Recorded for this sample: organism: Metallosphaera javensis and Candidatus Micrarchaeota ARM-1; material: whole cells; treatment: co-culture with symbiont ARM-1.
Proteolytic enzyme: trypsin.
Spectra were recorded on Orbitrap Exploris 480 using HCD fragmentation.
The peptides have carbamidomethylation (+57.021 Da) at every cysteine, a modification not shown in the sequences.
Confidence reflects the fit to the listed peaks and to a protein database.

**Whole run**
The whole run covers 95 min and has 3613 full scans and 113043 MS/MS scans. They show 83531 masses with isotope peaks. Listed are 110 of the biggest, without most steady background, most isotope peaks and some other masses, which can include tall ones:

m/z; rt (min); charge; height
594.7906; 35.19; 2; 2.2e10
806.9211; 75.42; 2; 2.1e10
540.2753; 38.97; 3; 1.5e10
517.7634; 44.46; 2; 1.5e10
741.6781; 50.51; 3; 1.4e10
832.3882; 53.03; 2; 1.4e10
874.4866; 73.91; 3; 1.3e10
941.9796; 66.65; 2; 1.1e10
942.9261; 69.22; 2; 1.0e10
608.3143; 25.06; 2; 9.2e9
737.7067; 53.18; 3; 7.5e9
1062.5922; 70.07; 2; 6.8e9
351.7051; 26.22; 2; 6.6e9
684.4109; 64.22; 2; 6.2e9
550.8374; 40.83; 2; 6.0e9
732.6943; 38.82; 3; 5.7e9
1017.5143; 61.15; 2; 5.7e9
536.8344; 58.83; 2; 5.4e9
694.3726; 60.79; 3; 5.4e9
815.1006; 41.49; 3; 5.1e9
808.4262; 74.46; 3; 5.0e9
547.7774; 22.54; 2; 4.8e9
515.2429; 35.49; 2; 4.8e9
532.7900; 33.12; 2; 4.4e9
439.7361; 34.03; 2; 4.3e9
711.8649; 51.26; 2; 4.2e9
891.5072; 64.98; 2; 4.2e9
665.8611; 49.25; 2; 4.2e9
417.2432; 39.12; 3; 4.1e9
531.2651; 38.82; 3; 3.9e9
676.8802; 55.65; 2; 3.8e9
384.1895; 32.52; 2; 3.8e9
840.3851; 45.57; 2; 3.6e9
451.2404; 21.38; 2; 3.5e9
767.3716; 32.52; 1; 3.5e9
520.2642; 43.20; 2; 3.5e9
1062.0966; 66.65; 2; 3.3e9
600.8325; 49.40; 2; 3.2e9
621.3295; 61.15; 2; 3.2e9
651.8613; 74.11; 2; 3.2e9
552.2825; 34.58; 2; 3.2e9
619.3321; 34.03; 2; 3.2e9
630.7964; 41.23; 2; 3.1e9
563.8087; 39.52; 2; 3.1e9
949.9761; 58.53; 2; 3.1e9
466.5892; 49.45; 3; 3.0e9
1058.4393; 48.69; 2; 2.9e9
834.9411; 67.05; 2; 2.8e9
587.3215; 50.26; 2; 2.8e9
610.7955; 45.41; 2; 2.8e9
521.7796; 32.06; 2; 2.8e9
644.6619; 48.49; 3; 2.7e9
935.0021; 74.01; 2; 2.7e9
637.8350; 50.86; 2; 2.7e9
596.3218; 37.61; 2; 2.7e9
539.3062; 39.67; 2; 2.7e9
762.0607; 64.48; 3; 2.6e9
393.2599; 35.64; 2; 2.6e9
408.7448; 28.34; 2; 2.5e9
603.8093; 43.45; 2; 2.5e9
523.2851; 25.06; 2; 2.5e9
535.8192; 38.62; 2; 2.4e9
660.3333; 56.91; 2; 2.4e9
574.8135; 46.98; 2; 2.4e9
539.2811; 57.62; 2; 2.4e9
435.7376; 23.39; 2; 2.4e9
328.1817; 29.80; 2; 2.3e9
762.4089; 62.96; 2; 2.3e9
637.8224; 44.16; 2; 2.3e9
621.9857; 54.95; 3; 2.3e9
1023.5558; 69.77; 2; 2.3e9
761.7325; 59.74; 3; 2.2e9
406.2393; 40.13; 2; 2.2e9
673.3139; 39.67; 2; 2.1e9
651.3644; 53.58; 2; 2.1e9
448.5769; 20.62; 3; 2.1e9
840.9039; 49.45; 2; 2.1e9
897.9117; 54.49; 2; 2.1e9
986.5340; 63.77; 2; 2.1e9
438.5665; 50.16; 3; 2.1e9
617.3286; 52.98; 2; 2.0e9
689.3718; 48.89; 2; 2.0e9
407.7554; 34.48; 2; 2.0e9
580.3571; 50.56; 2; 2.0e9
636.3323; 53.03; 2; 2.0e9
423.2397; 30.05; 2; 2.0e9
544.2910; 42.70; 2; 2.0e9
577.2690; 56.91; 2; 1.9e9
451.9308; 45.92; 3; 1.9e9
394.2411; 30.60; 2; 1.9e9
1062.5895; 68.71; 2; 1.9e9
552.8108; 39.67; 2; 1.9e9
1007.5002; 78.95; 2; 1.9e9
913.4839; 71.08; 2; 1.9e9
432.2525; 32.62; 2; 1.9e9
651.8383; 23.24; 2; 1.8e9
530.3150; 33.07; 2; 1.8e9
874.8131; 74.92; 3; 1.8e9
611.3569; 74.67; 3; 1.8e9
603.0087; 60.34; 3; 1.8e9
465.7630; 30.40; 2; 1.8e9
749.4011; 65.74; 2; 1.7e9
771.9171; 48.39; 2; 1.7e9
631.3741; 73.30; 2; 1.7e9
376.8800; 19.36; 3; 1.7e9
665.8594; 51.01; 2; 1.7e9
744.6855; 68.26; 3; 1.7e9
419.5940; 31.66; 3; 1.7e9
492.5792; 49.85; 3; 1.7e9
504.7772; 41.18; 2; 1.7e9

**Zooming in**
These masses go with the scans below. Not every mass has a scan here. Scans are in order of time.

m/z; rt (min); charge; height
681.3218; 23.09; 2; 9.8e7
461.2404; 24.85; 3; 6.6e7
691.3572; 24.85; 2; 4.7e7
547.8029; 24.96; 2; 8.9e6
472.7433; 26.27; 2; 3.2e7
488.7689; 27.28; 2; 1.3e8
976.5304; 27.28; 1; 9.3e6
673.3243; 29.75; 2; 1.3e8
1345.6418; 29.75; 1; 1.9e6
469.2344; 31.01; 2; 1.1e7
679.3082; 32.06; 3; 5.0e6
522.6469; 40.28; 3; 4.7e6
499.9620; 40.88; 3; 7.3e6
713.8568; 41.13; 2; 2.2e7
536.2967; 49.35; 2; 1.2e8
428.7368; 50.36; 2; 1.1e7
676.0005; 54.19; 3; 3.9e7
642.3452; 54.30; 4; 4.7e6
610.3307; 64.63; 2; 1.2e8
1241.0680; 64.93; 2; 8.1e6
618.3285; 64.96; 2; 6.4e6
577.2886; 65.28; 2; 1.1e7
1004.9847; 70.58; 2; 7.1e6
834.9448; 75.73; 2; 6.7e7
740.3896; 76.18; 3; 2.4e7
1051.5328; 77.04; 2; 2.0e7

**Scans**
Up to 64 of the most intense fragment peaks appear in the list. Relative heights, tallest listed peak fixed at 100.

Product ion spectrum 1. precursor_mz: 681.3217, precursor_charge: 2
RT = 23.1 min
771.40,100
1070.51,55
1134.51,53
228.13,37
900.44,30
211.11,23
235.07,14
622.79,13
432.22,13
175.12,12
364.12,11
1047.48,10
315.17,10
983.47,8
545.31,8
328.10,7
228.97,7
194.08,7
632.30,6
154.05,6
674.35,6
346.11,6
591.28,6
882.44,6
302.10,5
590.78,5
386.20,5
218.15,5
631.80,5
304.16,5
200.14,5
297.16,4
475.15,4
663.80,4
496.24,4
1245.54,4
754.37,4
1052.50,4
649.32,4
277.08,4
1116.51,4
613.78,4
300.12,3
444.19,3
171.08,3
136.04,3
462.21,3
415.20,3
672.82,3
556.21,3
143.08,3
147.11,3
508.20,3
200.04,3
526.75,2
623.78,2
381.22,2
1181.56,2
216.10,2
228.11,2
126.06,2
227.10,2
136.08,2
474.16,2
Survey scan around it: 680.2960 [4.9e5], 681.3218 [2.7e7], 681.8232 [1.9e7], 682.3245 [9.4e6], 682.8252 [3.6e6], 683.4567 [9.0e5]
ID: VQSM(ox)EPEIQER, 0.99
Peak assignments: 175.12 is y1; 200.14 is a2; 211.11 is b2-NH3; 216.10 is int(QS); 227.10 is int(EP); 228.13 is b2; 235.07 is int(SM(ox)); 277.08 is int(M(ox)E); 297.16 is b3-H2O; 304.16 is y2; 315.17 is b3; 346.11 is int(SM(ox)E-H2O); 364.12 is int(SM(ox)E); 386.20 is y6(2+); 415.20 is y3-NH3; 432.22 is y3; 444.19 is b4-H2O; 462.21 is b4; 545.31 is y4; 622.79 is y10-H2O(2+); 649.32 is precursor-CH4SO(2+); 674.35 is y5; 754.37 is y6-NH3; 771.40 is y6; 900.44 is y7; 983.47 is y8-CH4SO; 1047.48 is y8; 1070.51 is y9-CH4SO; 1116.51 is y9-H2O; 1134.51 is y9; 1245.54 is y10-NH3

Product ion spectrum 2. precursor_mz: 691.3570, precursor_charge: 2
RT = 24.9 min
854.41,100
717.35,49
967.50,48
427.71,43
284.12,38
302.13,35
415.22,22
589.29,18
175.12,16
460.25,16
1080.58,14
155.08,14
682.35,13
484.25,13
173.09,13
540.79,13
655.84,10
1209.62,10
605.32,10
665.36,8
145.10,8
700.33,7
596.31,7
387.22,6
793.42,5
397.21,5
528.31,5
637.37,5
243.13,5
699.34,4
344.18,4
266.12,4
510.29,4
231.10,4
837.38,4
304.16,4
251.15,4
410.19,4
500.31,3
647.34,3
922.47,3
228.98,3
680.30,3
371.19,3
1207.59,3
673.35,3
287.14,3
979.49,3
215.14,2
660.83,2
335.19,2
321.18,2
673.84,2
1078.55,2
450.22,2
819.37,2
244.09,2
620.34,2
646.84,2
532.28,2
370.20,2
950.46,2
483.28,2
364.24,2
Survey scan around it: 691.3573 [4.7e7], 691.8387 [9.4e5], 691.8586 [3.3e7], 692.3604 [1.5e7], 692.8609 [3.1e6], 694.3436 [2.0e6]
ID: ATELLHQEGVER, 0.99
Peak assignments: 145.10 is a2; 155.08 is b2-H2O; 173.09 is b2; 175.12 is y1; 215.14 is int(EL-CO); 231.10 is int(TE); 243.13 is int(EL); 251.15 is int(LH); 266.12 is int(HQ); 284.12 is b3-H2O; 287.14 is y2-NH3; 302.13 is b3; 304.16 is y2; 344.18 is int(TEL); 364.24 is int(LLH); 387.22 is a4; 397.21 is b7(2+); 415.22 is b4; 427.71 is y7(2+); 460.25 is y4; 484.25 is y8(2+); 500.31 is a5; 510.29 is b5-H2O; 528.31 is b5; 532.28 is y9-NH3(2+); 540.79 is y9(2+); 589.29 is y5; 596.31 is y10-H2O(2+); 605.32 is y10(2+); 637.37 is a6; 646.84 is y11-H2O(2+); 655.84 is y11(2+); 665.36 is b6; 682.35 is precursor-H2O(2+); 699.34 is y6-H2O; 700.33 is y6-NH3; 717.35 is y6; 793.42 is b7; 837.38 is y7-NH3; 854.41 is y7; 922.47 is b8; 950.46 is y8-NH3; 967.50 is y8; 979.49 is b9; 1078.55 is b10; 1080.58 is y9; 1207.59 is b11; 1209.62 is y10

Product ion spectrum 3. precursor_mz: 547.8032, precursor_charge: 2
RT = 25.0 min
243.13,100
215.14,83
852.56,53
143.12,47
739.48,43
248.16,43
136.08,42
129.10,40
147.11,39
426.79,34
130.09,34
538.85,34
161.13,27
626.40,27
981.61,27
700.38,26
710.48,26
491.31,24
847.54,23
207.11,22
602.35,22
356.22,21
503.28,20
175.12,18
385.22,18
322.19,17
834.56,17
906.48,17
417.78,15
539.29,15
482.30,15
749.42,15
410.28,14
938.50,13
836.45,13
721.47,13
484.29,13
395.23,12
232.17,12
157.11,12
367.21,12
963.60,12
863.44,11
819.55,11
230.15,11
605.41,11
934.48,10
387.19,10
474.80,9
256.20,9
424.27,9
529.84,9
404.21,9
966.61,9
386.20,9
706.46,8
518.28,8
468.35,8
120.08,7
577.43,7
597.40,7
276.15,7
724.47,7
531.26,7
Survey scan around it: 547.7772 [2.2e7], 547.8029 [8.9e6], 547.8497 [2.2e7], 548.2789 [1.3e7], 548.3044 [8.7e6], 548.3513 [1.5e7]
ID: RPAFLEYAK, 0.35
Peak assignments: 120.08 is imm F; 129.10 is y1-H2O; 130.09 is y1-NH3; 136.08 is imm Y; 147.11 is y1; 539.29 is precursor-NH3(2+); 938.50 is y8

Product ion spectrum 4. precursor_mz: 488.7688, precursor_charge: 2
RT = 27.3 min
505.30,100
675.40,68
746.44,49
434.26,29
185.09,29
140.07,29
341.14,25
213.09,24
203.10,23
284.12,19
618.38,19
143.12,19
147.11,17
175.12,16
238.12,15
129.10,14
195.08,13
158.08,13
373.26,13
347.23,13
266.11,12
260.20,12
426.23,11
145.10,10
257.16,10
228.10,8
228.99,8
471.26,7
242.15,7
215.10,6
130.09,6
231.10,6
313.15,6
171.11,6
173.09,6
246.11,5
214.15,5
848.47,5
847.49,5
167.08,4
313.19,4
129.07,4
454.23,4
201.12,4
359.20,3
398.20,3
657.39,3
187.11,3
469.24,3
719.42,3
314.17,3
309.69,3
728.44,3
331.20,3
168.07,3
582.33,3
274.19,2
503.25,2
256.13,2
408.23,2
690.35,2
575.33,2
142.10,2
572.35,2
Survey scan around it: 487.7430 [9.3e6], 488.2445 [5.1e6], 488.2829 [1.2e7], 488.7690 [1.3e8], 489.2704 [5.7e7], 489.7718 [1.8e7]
ID: ETAGIASSLK, 0.99
Peak assignments: 129.07 is int(AG); 129.10 is y1-H2O; 130.09 is y1-NH3; 143.12 is int(GI-CO); 145.10 is int(TA-CO); 147.11 is y1; 171.11 is int(GI); 173.09 is int(TA); 201.12 is int(SL); 203.10 is a2; 213.09 is b2-H2O; 228.10 is int(ASS-H2O); 231.10 is b2; 242.15 is int(AGI); 246.11 is int(ASS); 260.20 is y2; 284.12 is b3-H2O; 309.69 is y6(2+); 313.19 is int(AGIA); 341.14 is b4-H2O; 347.23 is y3; 434.26 is y4; 454.23 is b5-H2O; 505.30 is y5; 618.38 is y6; 657.39 is y7-H2O; 675.40 is y7; 746.44 is y8; 847.49 is y9

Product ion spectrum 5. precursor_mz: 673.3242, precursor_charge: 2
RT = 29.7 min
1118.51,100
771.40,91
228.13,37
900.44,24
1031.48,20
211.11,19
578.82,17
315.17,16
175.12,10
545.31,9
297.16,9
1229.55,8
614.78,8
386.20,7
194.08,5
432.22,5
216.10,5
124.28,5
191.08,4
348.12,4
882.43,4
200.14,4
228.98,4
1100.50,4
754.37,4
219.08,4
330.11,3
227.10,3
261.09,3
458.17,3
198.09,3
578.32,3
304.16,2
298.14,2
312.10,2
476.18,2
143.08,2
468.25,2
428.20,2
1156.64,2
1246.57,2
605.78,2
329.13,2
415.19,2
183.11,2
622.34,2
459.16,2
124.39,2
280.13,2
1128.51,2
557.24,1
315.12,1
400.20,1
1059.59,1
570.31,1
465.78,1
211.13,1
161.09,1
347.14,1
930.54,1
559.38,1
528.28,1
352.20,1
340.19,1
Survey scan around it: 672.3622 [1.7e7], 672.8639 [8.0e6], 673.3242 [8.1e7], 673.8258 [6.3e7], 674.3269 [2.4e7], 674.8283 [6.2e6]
Relative to scan 1, the neutral mass is about 15.99 Da lighter. The peaks in common include that scan's b3, y1, y2, y3, y4, y6, y6(2+) and y7. Moved by the same mass: that scan's y8 to 1031.48, y9 to 1118.51.
ID: VQSMEPEIQER, 0.99
Peak assignments: 175.12 is y1; 191.08 is int(SM-CO); 198.09 is int(QS-H2O); 200.14 is a2; 211.11 is b2-NH3; 216.10 is int(QS); 219.08 is int(SM); 227.10 is int(EP); 228.13 is b2; 261.09 is int(ME); 297.16 is b3-H2O; 298.14 is b3-NH3; 304.16 is y2; 315.17 is b3; 329.13 is int(QSM-H2O); 330.11 is int(SME-H2O); 340.19 is int(PEI); 347.14 is int(QSM); 348.12 is int(SME); 386.20 is y6(2+); 415.19 is y3-NH3; 428.20 is b4-H2O; 432.22 is y3; 468.25 is int(PEIQ); 476.18 is int(QSME); 528.28 is y4-NH3; 545.31 is y4; 557.24 is b5-H2O; 614.78 is y10-H2O(2+); 754.37 is y6-NH3; 771.40 is y6; 882.43 is y7-H2O; 900.44 is y7; 1031.48 is y8; 1100.50 is y9-H2O; 1118.51 is y9; 1229.55 is y10-NH3; 1246.57 is y10

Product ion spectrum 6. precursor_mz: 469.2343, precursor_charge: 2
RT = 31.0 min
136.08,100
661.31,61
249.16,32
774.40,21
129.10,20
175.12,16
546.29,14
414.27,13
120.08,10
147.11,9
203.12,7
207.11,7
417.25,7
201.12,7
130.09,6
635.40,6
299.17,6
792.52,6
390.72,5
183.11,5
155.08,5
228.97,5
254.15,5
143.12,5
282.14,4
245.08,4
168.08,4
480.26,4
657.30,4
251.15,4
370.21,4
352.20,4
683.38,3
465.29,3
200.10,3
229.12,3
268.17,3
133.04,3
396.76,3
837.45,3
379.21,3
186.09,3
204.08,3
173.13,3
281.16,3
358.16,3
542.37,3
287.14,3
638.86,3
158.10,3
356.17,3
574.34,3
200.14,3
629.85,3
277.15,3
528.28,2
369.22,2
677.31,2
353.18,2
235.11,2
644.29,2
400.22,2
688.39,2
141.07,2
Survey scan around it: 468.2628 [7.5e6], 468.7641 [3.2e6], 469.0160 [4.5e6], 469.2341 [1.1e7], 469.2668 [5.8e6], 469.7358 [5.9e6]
ID: YLDELER, 0.98
Peak assignments: 136.08 is imm Y; 175.12 is y1; 201.12 is int(LD-CO); 229.12 is int(LD); 245.08 is int(DE); 249.16 is a2; 277.15 is b2; 287.14 is y2-NH3; 358.16 is int(LDE); 400.22 is y3-NH3; 417.25 is y3; 528.28 is y4-H2O; 546.29 is y4; 644.29 is y5-NH3; 661.31 is y5; 774.40 is y6

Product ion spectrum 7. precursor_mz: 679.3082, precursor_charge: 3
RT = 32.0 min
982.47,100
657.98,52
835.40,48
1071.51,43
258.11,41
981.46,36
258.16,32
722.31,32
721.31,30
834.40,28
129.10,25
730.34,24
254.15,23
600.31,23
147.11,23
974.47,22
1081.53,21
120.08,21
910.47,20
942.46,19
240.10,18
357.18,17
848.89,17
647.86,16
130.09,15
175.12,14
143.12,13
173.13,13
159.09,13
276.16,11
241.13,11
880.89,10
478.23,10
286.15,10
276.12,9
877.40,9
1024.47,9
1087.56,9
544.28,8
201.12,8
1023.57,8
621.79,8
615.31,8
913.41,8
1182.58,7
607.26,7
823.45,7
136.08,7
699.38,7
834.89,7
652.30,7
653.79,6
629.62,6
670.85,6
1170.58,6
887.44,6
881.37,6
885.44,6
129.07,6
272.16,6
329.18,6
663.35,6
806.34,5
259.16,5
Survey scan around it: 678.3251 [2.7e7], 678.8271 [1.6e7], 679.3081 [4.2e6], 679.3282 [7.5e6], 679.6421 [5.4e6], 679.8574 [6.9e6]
ID: RLESDEFYK(me)MCTGEEK, 0.35
Peak assignments: 120.08 is imm F; 129.10 is y1-H2O; 130.09 is y1-NH3; 136.08 is imm Y; 147.11 is y1; 276.16 is y2; 653.79 is y10(2+); 730.34 is b6; 877.40 is b7; 880.89 is b14(2+); 1182.58 is b9

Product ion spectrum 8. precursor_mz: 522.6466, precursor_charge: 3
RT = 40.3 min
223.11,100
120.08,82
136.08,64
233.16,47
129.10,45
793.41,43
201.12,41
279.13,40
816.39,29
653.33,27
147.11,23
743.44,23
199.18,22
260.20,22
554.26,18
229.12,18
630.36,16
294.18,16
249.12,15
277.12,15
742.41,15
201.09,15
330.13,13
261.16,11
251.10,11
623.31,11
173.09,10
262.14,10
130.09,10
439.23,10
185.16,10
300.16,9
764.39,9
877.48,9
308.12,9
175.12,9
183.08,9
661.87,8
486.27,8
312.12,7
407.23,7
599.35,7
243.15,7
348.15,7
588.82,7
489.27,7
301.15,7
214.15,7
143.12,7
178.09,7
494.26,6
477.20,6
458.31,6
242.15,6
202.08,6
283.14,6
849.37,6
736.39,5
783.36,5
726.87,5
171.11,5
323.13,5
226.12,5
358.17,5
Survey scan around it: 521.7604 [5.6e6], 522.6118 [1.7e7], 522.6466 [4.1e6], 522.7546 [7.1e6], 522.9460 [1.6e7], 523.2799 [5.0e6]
ID: LIQIVEKPSNPLSK, 0.60
Peak assignments: 129.10 is y1-H2O; 130.09 is y1-NH3; 147.11 is y1; 199.18 is a2; 661.87 is y12-NH3(2+); 742.41 is y7

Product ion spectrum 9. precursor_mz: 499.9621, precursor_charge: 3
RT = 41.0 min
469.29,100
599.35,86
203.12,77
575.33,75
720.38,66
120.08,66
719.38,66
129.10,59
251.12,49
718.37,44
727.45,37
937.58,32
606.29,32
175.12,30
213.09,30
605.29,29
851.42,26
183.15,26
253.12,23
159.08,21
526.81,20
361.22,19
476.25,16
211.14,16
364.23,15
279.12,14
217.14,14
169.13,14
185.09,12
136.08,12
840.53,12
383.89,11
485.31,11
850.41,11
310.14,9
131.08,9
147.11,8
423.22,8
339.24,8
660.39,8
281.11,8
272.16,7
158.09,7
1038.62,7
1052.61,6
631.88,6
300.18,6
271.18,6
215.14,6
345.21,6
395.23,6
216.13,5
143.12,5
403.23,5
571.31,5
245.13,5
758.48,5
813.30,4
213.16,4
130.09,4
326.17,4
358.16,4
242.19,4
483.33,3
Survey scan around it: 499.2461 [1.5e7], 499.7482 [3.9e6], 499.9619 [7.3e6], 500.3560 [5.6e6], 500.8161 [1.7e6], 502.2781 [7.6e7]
ID: LMSKPTLLEPLQK, 0.35
Peak assignments: 129.10 is y1-H2O; 130.09 is y1-NH3; 147.11 is y1; 217.14 is a2; 364.23 is y6(2+); 485.31 is y4; 727.45 is y6; 840.53 is y7; 1038.62 is y9

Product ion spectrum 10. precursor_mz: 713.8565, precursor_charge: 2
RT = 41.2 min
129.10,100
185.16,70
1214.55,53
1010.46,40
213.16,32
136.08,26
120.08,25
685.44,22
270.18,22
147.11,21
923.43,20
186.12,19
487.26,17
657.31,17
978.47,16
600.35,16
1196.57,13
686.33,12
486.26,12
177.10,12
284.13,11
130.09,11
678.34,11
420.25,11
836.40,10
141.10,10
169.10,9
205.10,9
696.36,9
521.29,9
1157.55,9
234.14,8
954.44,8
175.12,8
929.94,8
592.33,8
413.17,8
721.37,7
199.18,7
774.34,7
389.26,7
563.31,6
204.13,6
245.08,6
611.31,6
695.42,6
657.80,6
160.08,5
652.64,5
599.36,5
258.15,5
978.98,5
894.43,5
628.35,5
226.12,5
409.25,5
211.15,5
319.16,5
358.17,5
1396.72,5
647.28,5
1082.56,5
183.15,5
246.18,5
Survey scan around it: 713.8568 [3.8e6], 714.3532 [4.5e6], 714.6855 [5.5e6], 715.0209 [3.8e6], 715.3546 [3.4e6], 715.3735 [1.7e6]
ID: VLGFSSDEATSVSK, 0.99
Peak assignments: 120.08 is imm F; 129.10 is y1-H2O; 130.09 is y1-NH3; 147.11 is y1; 177.10 is int(GF-CO); 185.16 is a2; 205.10 is int(GF); 213.16 is b2; 234.14 is y2; 245.08 is int(DE); 270.18 is b3; 420.25 is y4; 521.29 is y5; 592.33 is y6; 721.37 is y7; 836.40 is y8; 923.43 is y9; 1010.46 is y10; 1214.55 is y12

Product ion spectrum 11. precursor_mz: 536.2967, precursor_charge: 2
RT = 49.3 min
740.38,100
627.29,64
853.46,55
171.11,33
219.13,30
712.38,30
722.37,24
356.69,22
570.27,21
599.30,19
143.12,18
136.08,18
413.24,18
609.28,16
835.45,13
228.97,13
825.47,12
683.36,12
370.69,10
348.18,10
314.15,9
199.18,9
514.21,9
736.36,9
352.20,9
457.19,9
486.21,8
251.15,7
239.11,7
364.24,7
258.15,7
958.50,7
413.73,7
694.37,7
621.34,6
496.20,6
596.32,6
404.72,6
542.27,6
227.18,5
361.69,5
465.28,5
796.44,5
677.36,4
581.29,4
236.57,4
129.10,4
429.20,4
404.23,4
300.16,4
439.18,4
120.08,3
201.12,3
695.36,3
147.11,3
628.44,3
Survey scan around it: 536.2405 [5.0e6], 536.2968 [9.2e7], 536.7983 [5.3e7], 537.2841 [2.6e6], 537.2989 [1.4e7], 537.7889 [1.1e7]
ID: unassigned

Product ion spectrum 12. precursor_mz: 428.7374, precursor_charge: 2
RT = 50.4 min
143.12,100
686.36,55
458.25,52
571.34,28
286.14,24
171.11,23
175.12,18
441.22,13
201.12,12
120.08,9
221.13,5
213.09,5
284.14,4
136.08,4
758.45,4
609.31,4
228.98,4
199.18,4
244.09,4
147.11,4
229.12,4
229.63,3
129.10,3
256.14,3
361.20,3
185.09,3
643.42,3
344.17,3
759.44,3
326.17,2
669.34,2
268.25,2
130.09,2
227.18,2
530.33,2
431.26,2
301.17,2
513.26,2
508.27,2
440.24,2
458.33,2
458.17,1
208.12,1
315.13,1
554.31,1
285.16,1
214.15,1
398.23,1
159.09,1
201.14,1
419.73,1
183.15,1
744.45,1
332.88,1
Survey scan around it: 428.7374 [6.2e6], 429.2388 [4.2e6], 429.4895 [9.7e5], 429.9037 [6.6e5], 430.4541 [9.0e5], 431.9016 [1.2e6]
ID: GIDIPWR, 0.75; else GIDLPWR, 0.05
Peak assignments (top candidate): 143.12 is a2; 159.09 is imm W; 171.11 is b2; 175.12 is y1; 201.12 is int(ID-CO); 229.12 is int(ID); 256.14 is int(PW-CO); 284.14 is int(PW); 286.14 is b3; 326.17 is int(DIP); 344.17 is y2-NH3; 361.20 is y2; 419.73 is precursor-H2O(2+); 440.24 is y3-H2O; 441.22 is y3-NH3; 458.25 is y3; 554.31 is y4-NH3; 571.34 is y4; 669.34 is y5-NH3; 686.36 is y5

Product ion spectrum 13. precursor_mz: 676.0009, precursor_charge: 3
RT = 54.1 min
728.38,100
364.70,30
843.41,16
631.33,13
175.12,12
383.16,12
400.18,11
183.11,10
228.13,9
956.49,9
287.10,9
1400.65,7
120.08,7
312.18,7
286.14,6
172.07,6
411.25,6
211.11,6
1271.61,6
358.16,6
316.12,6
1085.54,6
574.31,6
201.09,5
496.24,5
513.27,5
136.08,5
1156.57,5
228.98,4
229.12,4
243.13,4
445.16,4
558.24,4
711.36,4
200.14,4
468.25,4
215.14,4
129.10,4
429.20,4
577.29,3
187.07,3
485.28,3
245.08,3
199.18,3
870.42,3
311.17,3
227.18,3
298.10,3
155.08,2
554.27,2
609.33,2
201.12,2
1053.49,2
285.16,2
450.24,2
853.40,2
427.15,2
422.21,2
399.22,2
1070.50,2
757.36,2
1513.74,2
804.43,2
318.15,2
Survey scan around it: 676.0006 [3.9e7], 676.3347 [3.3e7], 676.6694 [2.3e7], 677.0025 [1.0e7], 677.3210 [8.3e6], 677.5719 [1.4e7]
ID: LNGDIIEDAEIDPGYVHR, 0.99
Peak assignments: 136.08 is imm Y; 155.08 is int(PG); 172.07 is int(NG); 175.12 is y1; 187.07 is int(DA); 199.18 is int(II-CO); 200.14 is a2; 201.09 is int(AE); 201.12 is int(DI-CO); 211.11 is b2-NH3; 215.14 is int(IE-CO); 227.18 is int(II); 228.13 is b2; 229.12 is int(DI); 243.13 is int(IE); 245.08 is int(ED); 285.16 is b3; 286.14 is int(GDI); 287.10 is int(NGD); 298.10 is int(EDA-H2O); 312.18 is y2; 316.12 is int(EDA); 318.15 is int(PGY); 358.16 is int(IED); 364.70 is y6(2+); 383.16 is b4-NH3; 399.22 is int(GDII); 400.18 is b4; 411.25 is y3; 422.21 is y7(2+); 429.20 is int(IEDA); 445.16 is int(EDAE); 496.24 is b5-NH3; 513.27 is b5; 554.27 is int(PGYVH); 574.31 is y4; 609.33 is b6-NH3; 631.33 is y5; 711.36 is y6-NH3; 728.38 is y6; 757.36 is y13(2+); 843.41 is y7; 853.40 is b8-NH3; 870.42 is b8; 956.49 is y8; 1070.50 is b10; 1085.54 is y9; 1156.57 is y10; 1271.61 is y11; 1400.65 is y12; 1513.74 is y13

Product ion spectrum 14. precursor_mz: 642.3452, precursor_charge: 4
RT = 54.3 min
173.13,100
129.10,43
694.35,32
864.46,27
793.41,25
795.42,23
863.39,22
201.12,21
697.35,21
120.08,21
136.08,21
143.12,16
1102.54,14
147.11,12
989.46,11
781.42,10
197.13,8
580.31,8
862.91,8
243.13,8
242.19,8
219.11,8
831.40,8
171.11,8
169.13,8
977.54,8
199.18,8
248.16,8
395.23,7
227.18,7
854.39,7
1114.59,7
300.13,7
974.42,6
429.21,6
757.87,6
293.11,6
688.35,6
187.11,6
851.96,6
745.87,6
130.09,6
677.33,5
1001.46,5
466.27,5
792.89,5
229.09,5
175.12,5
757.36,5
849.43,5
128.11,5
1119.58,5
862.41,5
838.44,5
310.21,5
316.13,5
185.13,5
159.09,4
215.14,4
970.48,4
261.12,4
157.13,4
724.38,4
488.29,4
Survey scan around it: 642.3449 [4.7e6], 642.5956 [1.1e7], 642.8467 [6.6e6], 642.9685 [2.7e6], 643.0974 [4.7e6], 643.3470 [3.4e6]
ID: LKAM(ox)EEDGVLKYPVIAVNNAFTK, 0.99
Peak assignments: 120.08 is imm F; 129.10 is y1-H2O; 130.09 is y1-NH3; 136.08 is imm Y; 147.11 is y1; 242.19 is b2; 248.16 is y2; 300.13 is int(NNA); 310.21 is int(PVI); 395.23 is y3; 466.27 is y4; 488.29 is int(KYPV); 580.31 is y5; 677.33 is y6-NH3; 688.35 is b12-H2O(2+); 694.35 is y6; 697.35 is b12(2+); 793.41 is y7; 795.42 is b14(2+); 851.96 is b15(2+); 864.46 is y8; 977.54 is y9; 989.46 is b9; 1102.54 is b10

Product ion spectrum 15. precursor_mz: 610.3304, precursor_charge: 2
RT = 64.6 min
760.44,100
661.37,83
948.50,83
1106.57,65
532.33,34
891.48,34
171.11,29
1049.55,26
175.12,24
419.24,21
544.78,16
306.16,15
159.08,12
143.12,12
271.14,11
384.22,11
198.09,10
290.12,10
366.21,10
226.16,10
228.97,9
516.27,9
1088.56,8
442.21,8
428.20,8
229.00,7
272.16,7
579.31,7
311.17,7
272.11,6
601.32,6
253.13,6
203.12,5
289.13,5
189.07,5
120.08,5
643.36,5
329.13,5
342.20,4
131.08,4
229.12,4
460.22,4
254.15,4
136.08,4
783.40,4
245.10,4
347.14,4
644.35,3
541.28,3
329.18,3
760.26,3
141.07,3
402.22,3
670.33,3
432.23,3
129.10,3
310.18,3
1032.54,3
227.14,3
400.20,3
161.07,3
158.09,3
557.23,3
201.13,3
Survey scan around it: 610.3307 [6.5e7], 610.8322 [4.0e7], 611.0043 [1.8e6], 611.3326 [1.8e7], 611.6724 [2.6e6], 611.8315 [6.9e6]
ID: LGTGMVELLMR, 0.99
Peak assignments: 131.08 is int(GT-CO); 141.07 is int(GT-H2O); 143.12 is a2; 158.09 is y1-NH3; 159.08 is int(GT); 161.07 is int(GM-CO); 171.11 is b2; 175.12 is y1; 189.07 is int(GM); 201.13 is int(VE-CO); 229.12 is int(VE); 254.15 is b3-H2O; 272.11 is int(TGM-H2O); 272.16 is b3; 289.13 is y2-NH3; 290.12 is int(TGM); 306.16 is y2; 311.17 is b4-H2O; 329.18 is b4; 342.20 is int(VEL); 347.14 is int(GTGM); 402.22 is y3-NH3; 419.24 is y3; 432.23 is a5; 442.21 is b5-H2O; 460.22 is b5; 516.27 is y9-H2O(2+); 532.33 is y4; 541.28 is b6-H2O; 544.78 is y10-H2O(2+); 601.32 is precursor-H2O(2+); 643.36 is y5-H2O; 644.35 is y5-NH3; 661.37 is y5; 670.33 is b7-H2O; 760.44 is y6; 783.40 is b8-H2O; 891.48 is y7; 948.50 is y8; 1049.55 is y9; 1088.56 is y10-H2O; 1106.57 is y10

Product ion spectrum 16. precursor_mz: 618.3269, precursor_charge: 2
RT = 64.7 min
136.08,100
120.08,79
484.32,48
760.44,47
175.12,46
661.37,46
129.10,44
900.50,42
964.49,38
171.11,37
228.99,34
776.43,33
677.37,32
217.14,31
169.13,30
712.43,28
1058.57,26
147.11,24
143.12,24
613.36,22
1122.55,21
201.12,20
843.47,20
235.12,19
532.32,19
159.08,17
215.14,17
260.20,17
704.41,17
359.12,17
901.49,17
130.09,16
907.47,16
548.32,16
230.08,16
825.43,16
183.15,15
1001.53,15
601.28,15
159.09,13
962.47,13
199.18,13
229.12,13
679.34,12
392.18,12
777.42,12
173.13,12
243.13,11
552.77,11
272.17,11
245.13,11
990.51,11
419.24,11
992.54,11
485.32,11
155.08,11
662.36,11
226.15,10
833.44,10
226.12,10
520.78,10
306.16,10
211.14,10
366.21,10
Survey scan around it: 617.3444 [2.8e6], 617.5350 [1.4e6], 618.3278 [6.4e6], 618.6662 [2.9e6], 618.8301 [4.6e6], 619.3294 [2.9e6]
Relative to scan 15, the neutral mass is about 15.99 Da heavier. Recurring here: scan 15's b2, y1, y2, y3, y4, y5 and y6. Shifted by that mass: scan 15's y7 to 907.47, y8 to 964.49, y10 to 1122.55.
ID: LGTGM(ox)VELLMR, 0.99
Peak assignments: 143.12 is a2; 171.11 is b2; 175.12 is y1; 306.16 is y2; 419.24 is y3; 532.32 is y4; 552.77 is y10-H2O(2+); 661.37 is y5; 760.44 is y6; 843.47 is y7-CH4SO; 900.50 is y8-CH4SO; 907.47 is y7; 964.49 is y8; 1058.57 is y10-CH4SO; 1122.55 is y10

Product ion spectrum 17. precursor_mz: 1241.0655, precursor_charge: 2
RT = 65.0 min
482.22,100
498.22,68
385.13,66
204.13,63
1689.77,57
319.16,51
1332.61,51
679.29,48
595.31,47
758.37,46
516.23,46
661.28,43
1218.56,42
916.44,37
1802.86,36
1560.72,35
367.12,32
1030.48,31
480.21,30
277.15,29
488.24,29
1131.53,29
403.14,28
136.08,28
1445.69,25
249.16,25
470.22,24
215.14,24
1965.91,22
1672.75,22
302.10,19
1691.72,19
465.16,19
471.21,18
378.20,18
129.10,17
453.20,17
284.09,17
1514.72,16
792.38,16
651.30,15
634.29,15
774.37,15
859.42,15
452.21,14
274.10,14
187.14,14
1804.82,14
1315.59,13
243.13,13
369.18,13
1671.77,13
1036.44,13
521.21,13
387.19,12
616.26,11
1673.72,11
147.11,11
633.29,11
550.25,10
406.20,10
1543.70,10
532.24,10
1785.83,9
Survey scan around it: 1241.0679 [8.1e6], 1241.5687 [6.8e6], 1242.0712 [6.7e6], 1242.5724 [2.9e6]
ID: EGDTLYIEDLNSTNGTYIYDGK, 0.99
Peak assignments: 129.10 is y1-H2O; 136.08 is imm Y; 147.11 is y1; 187.14 is int(TL-CO); 204.13 is y2; 215.14 is int(TL); 243.13 is int(IE); 249.16 is int(LY-CO); 274.10 is a3; 277.15 is int(LY); 284.09 is b3-H2O; 302.10 is b3; 319.16 is y3; 378.20 is int(TLY); 385.13 is b4-H2O; 387.19 is int(GDTL); 403.14 is b4; 406.20 is int(YIE); 482.22 is y4; 488.24 is a5; 498.22 is b5-H2O; 516.23 is b5; 595.31 is y5; 651.30 is a6; 661.28 is b6-H2O; 679.29 is b6; 758.37 is y6; 774.37 is b7-H2O; 792.38 is b7; 859.42 is y7; 916.44 is y8; 1030.48 is y9; 1036.44 is b9; 1131.53 is y10; 1218.56 is y11; 1315.59 is y12-NH3; 1332.61 is y12; 1445.69 is y13; 1543.70 is y14-NH3; 1560.72 is y14; 1672.75 is y15-NH3; 1689.77 is y15; 1785.83 is y16-NH3; 1802.86 is y16; 1965.91 is y17

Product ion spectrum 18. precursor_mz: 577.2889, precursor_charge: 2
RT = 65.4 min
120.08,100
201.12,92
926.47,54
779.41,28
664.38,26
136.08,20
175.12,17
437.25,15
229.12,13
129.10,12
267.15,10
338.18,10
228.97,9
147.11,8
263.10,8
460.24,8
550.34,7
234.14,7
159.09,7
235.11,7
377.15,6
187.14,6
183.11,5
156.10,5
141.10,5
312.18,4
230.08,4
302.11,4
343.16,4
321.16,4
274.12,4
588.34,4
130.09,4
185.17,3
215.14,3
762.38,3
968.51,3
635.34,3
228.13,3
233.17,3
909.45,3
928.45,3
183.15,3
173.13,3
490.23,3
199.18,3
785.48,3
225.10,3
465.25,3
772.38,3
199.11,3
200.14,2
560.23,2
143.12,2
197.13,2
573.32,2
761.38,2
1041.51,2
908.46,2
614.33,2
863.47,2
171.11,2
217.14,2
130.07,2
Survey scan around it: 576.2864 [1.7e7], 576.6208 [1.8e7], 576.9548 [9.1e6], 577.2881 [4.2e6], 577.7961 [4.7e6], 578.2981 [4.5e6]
ID: not identified

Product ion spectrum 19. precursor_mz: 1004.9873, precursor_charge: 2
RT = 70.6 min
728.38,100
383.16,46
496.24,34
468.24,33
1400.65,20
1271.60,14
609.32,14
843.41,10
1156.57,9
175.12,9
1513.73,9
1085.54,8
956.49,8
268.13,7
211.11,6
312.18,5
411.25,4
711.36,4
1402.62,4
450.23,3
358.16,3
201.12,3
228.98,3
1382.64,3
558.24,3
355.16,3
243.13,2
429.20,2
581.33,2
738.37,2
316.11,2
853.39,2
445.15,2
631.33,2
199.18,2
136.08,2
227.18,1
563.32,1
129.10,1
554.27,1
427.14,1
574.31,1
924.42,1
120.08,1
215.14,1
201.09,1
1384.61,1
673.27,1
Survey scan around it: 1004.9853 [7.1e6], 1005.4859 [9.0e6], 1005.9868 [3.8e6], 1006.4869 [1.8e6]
Against scan 13, the neutral mass is about 17.02 Da lighter. Shared peaks include that scan's y6, y7, y8, y9, y10, y11, y12 and y13. Moved by the same mass: scan 13's b2 to 211.11, b3 to 268.13, b4 to 383.16, b5 to 496.24, b8 to 853.39.
ID: LN(-nh3)GDIIEDAEIDPGYVHR, 0.75
Peak assignments: 136.08 is imm Y; 175.12 is y1; 199.18 is int(II-CO); 201.09 is int(AE); 211.11 is b2; 215.14 is int(IE-CO); 227.18 is int(II); 243.13 is int(IE); 268.13 is b3; 312.18 is y2; 316.11 is int(EDA); 355.16 is a4; 358.16 is int(IED); 383.16 is b4; 411.25 is y3; 429.20 is int(IEDA); 445.15 is int(EDAE); 468.24 is a5; 496.24 is b5; 554.27 is int(PGYVH); 574.31 is y4; 581.33 is a6; 609.32 is b6; 631.33 is y5; 711.36 is y6-NH3; 728.38 is y6; 738.37 is b7; 843.41 is y7; 853.39 is b8; 924.42 is b9; 956.49 is y8; 1085.54 is y9; 1156.57 is y10; 1271.60 is y11; 1382.64 is y12-H2O; 1400.65 is y12; 1513.73 is y13

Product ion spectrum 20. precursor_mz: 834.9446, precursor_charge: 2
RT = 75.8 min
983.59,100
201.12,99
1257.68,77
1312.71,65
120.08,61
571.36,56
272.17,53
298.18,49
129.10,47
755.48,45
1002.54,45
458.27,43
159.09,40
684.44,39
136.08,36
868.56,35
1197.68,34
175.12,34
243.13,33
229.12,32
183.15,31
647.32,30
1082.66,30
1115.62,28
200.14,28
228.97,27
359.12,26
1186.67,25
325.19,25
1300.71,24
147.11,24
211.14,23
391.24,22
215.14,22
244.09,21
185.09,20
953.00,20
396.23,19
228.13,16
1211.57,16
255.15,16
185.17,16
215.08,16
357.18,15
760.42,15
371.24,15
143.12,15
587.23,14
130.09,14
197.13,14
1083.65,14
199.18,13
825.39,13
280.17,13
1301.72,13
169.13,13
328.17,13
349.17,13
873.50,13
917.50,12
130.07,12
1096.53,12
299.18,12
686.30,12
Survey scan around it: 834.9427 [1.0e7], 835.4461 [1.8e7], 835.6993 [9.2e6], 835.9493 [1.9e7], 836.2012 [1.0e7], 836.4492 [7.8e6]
ID: DIQDDVDLAIISVPR, 0.99
Peak assignments: 169.13 is int(VP-CO); 175.12 is y1; 197.13 is int(VP); 201.12 is a2; 229.12 is b2; 244.09 is int(QD); 255.15 is y2-NH3; 272.17 is y2; 357.18 is b3; 359.12 is int(QDD); 371.24 is y3; 458.27 is y4; 571.36 is y5; 587.23 is b5; 684.44 is y6; 686.30 is b6; 755.48 is y7; 868.56 is y8; 983.59 is y9; 1082.66 is y10; 1197.68 is y11; 1312.71 is y12

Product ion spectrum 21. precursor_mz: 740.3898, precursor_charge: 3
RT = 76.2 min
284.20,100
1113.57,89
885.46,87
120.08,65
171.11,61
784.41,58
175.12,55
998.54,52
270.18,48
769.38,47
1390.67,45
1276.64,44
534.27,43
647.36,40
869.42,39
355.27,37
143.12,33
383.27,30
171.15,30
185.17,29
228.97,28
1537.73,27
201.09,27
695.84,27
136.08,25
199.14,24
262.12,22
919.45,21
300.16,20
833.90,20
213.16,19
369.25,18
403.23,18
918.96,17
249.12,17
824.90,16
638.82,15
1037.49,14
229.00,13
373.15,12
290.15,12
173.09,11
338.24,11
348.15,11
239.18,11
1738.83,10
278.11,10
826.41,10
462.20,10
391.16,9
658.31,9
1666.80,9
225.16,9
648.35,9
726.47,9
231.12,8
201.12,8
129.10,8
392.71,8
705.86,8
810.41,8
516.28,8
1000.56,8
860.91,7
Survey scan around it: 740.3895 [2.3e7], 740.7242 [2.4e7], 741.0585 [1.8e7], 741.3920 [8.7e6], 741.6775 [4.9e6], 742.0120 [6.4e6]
ID: LGIVVAEFNYDITHLMLDR, 0.99
Peak assignments: 120.08 is imm F; 136.08 is imm Y; 143.12 is a2; 171.11 is b2; 171.15 is int(VV-CO); 173.09 is int(AE-CO); 175.12 is y1; 185.17 is int(IV-CO); 199.14 is int(VV); 201.09 is int(AE); 213.16 is int(IV); 262.12 is int(FN); 270.18 is int(GIV); 278.11 is int(NY); 284.20 is b3; 290.15 is y2; 300.16 is int(VAE); 348.15 is int(AEF); 355.27 is a4; 369.25 is int(GIVV); 373.15 is int(EFN-H2O); 383.27 is b4; 391.16 is int(EFN); 392.71 is y6(2+); 403.23 is y3; 462.20 is int(AEFN); 534.27 is y4; 638.82 is y10(2+); 647.36 is y5; 695.84 is y11(2+); 769.38 is y12(2+); 784.41 is y6; 824.90 is y13-H2O(2+); 833.90 is y13(2+); 860.91 is y14-NH3(2+); 869.42 is y14(2+); 885.46 is y7; 918.96 is y15(2+); 998.54 is y8; 1113.57 is y9; 1276.64 is y10; 1390.67 is y11; 1537.73 is y12; 1666.80 is y13

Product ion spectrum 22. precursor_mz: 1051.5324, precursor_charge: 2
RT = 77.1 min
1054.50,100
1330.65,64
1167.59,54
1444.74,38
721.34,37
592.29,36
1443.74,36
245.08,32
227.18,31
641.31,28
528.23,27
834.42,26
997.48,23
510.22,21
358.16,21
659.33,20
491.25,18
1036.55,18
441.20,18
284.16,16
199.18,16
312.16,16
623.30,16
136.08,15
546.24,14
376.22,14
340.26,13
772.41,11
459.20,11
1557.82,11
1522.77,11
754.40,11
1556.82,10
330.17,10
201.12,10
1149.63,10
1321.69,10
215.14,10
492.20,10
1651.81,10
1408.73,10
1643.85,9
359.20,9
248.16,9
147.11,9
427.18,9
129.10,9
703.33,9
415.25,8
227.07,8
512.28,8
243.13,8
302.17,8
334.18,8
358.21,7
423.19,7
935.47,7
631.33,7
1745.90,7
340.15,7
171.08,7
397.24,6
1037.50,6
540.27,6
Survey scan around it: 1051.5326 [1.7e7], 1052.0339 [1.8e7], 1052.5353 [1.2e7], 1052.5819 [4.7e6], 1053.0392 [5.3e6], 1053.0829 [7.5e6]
ID: no confident match

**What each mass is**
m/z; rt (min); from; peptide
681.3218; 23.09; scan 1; VQSM(ox)EPEIQER
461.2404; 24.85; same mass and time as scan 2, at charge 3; ATELLHQEGVER
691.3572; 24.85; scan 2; ATELLHQEGVER
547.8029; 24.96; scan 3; RPAFLEYAK (only a guess)
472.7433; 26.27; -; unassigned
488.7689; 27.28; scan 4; ETAGIASSLK
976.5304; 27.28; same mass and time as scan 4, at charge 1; ETAGIASSLK
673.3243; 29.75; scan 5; VQSMEPEIQER
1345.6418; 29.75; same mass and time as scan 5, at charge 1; VQSMEPEIQER
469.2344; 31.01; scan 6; YLDELER
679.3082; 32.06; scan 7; RLESDEFYK(me)MCTGEEK (only a guess)
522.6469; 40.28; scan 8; LIQIVEKPSNPLSK (uncertain)
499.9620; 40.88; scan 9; LMSKPTLLEPLQK (only a guess)
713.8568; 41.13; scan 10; VLGFSSDEATSVSK
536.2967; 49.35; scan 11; unassigned
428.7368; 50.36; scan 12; GIDIPWR (I or L uncertain)
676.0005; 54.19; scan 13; LNGDIIEDAEIDPGYVHR
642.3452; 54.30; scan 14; LKAM(ox)EEDGVLKYPVIAVNNAFTK
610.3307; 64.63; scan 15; LGTGMVELLMR
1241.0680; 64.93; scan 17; EGDTLYIEDLNSTNGTYIYDGK
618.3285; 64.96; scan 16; LGTGM(ox)VELLMR
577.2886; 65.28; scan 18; unassigned
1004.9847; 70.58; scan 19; LN(-nh3)GDIIEDAEIDPGYVHR (uncertain)
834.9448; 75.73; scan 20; DIQDDVDLAIISVPR
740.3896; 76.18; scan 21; LGIVVAEFNYDITHLMLDR
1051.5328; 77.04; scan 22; unassigned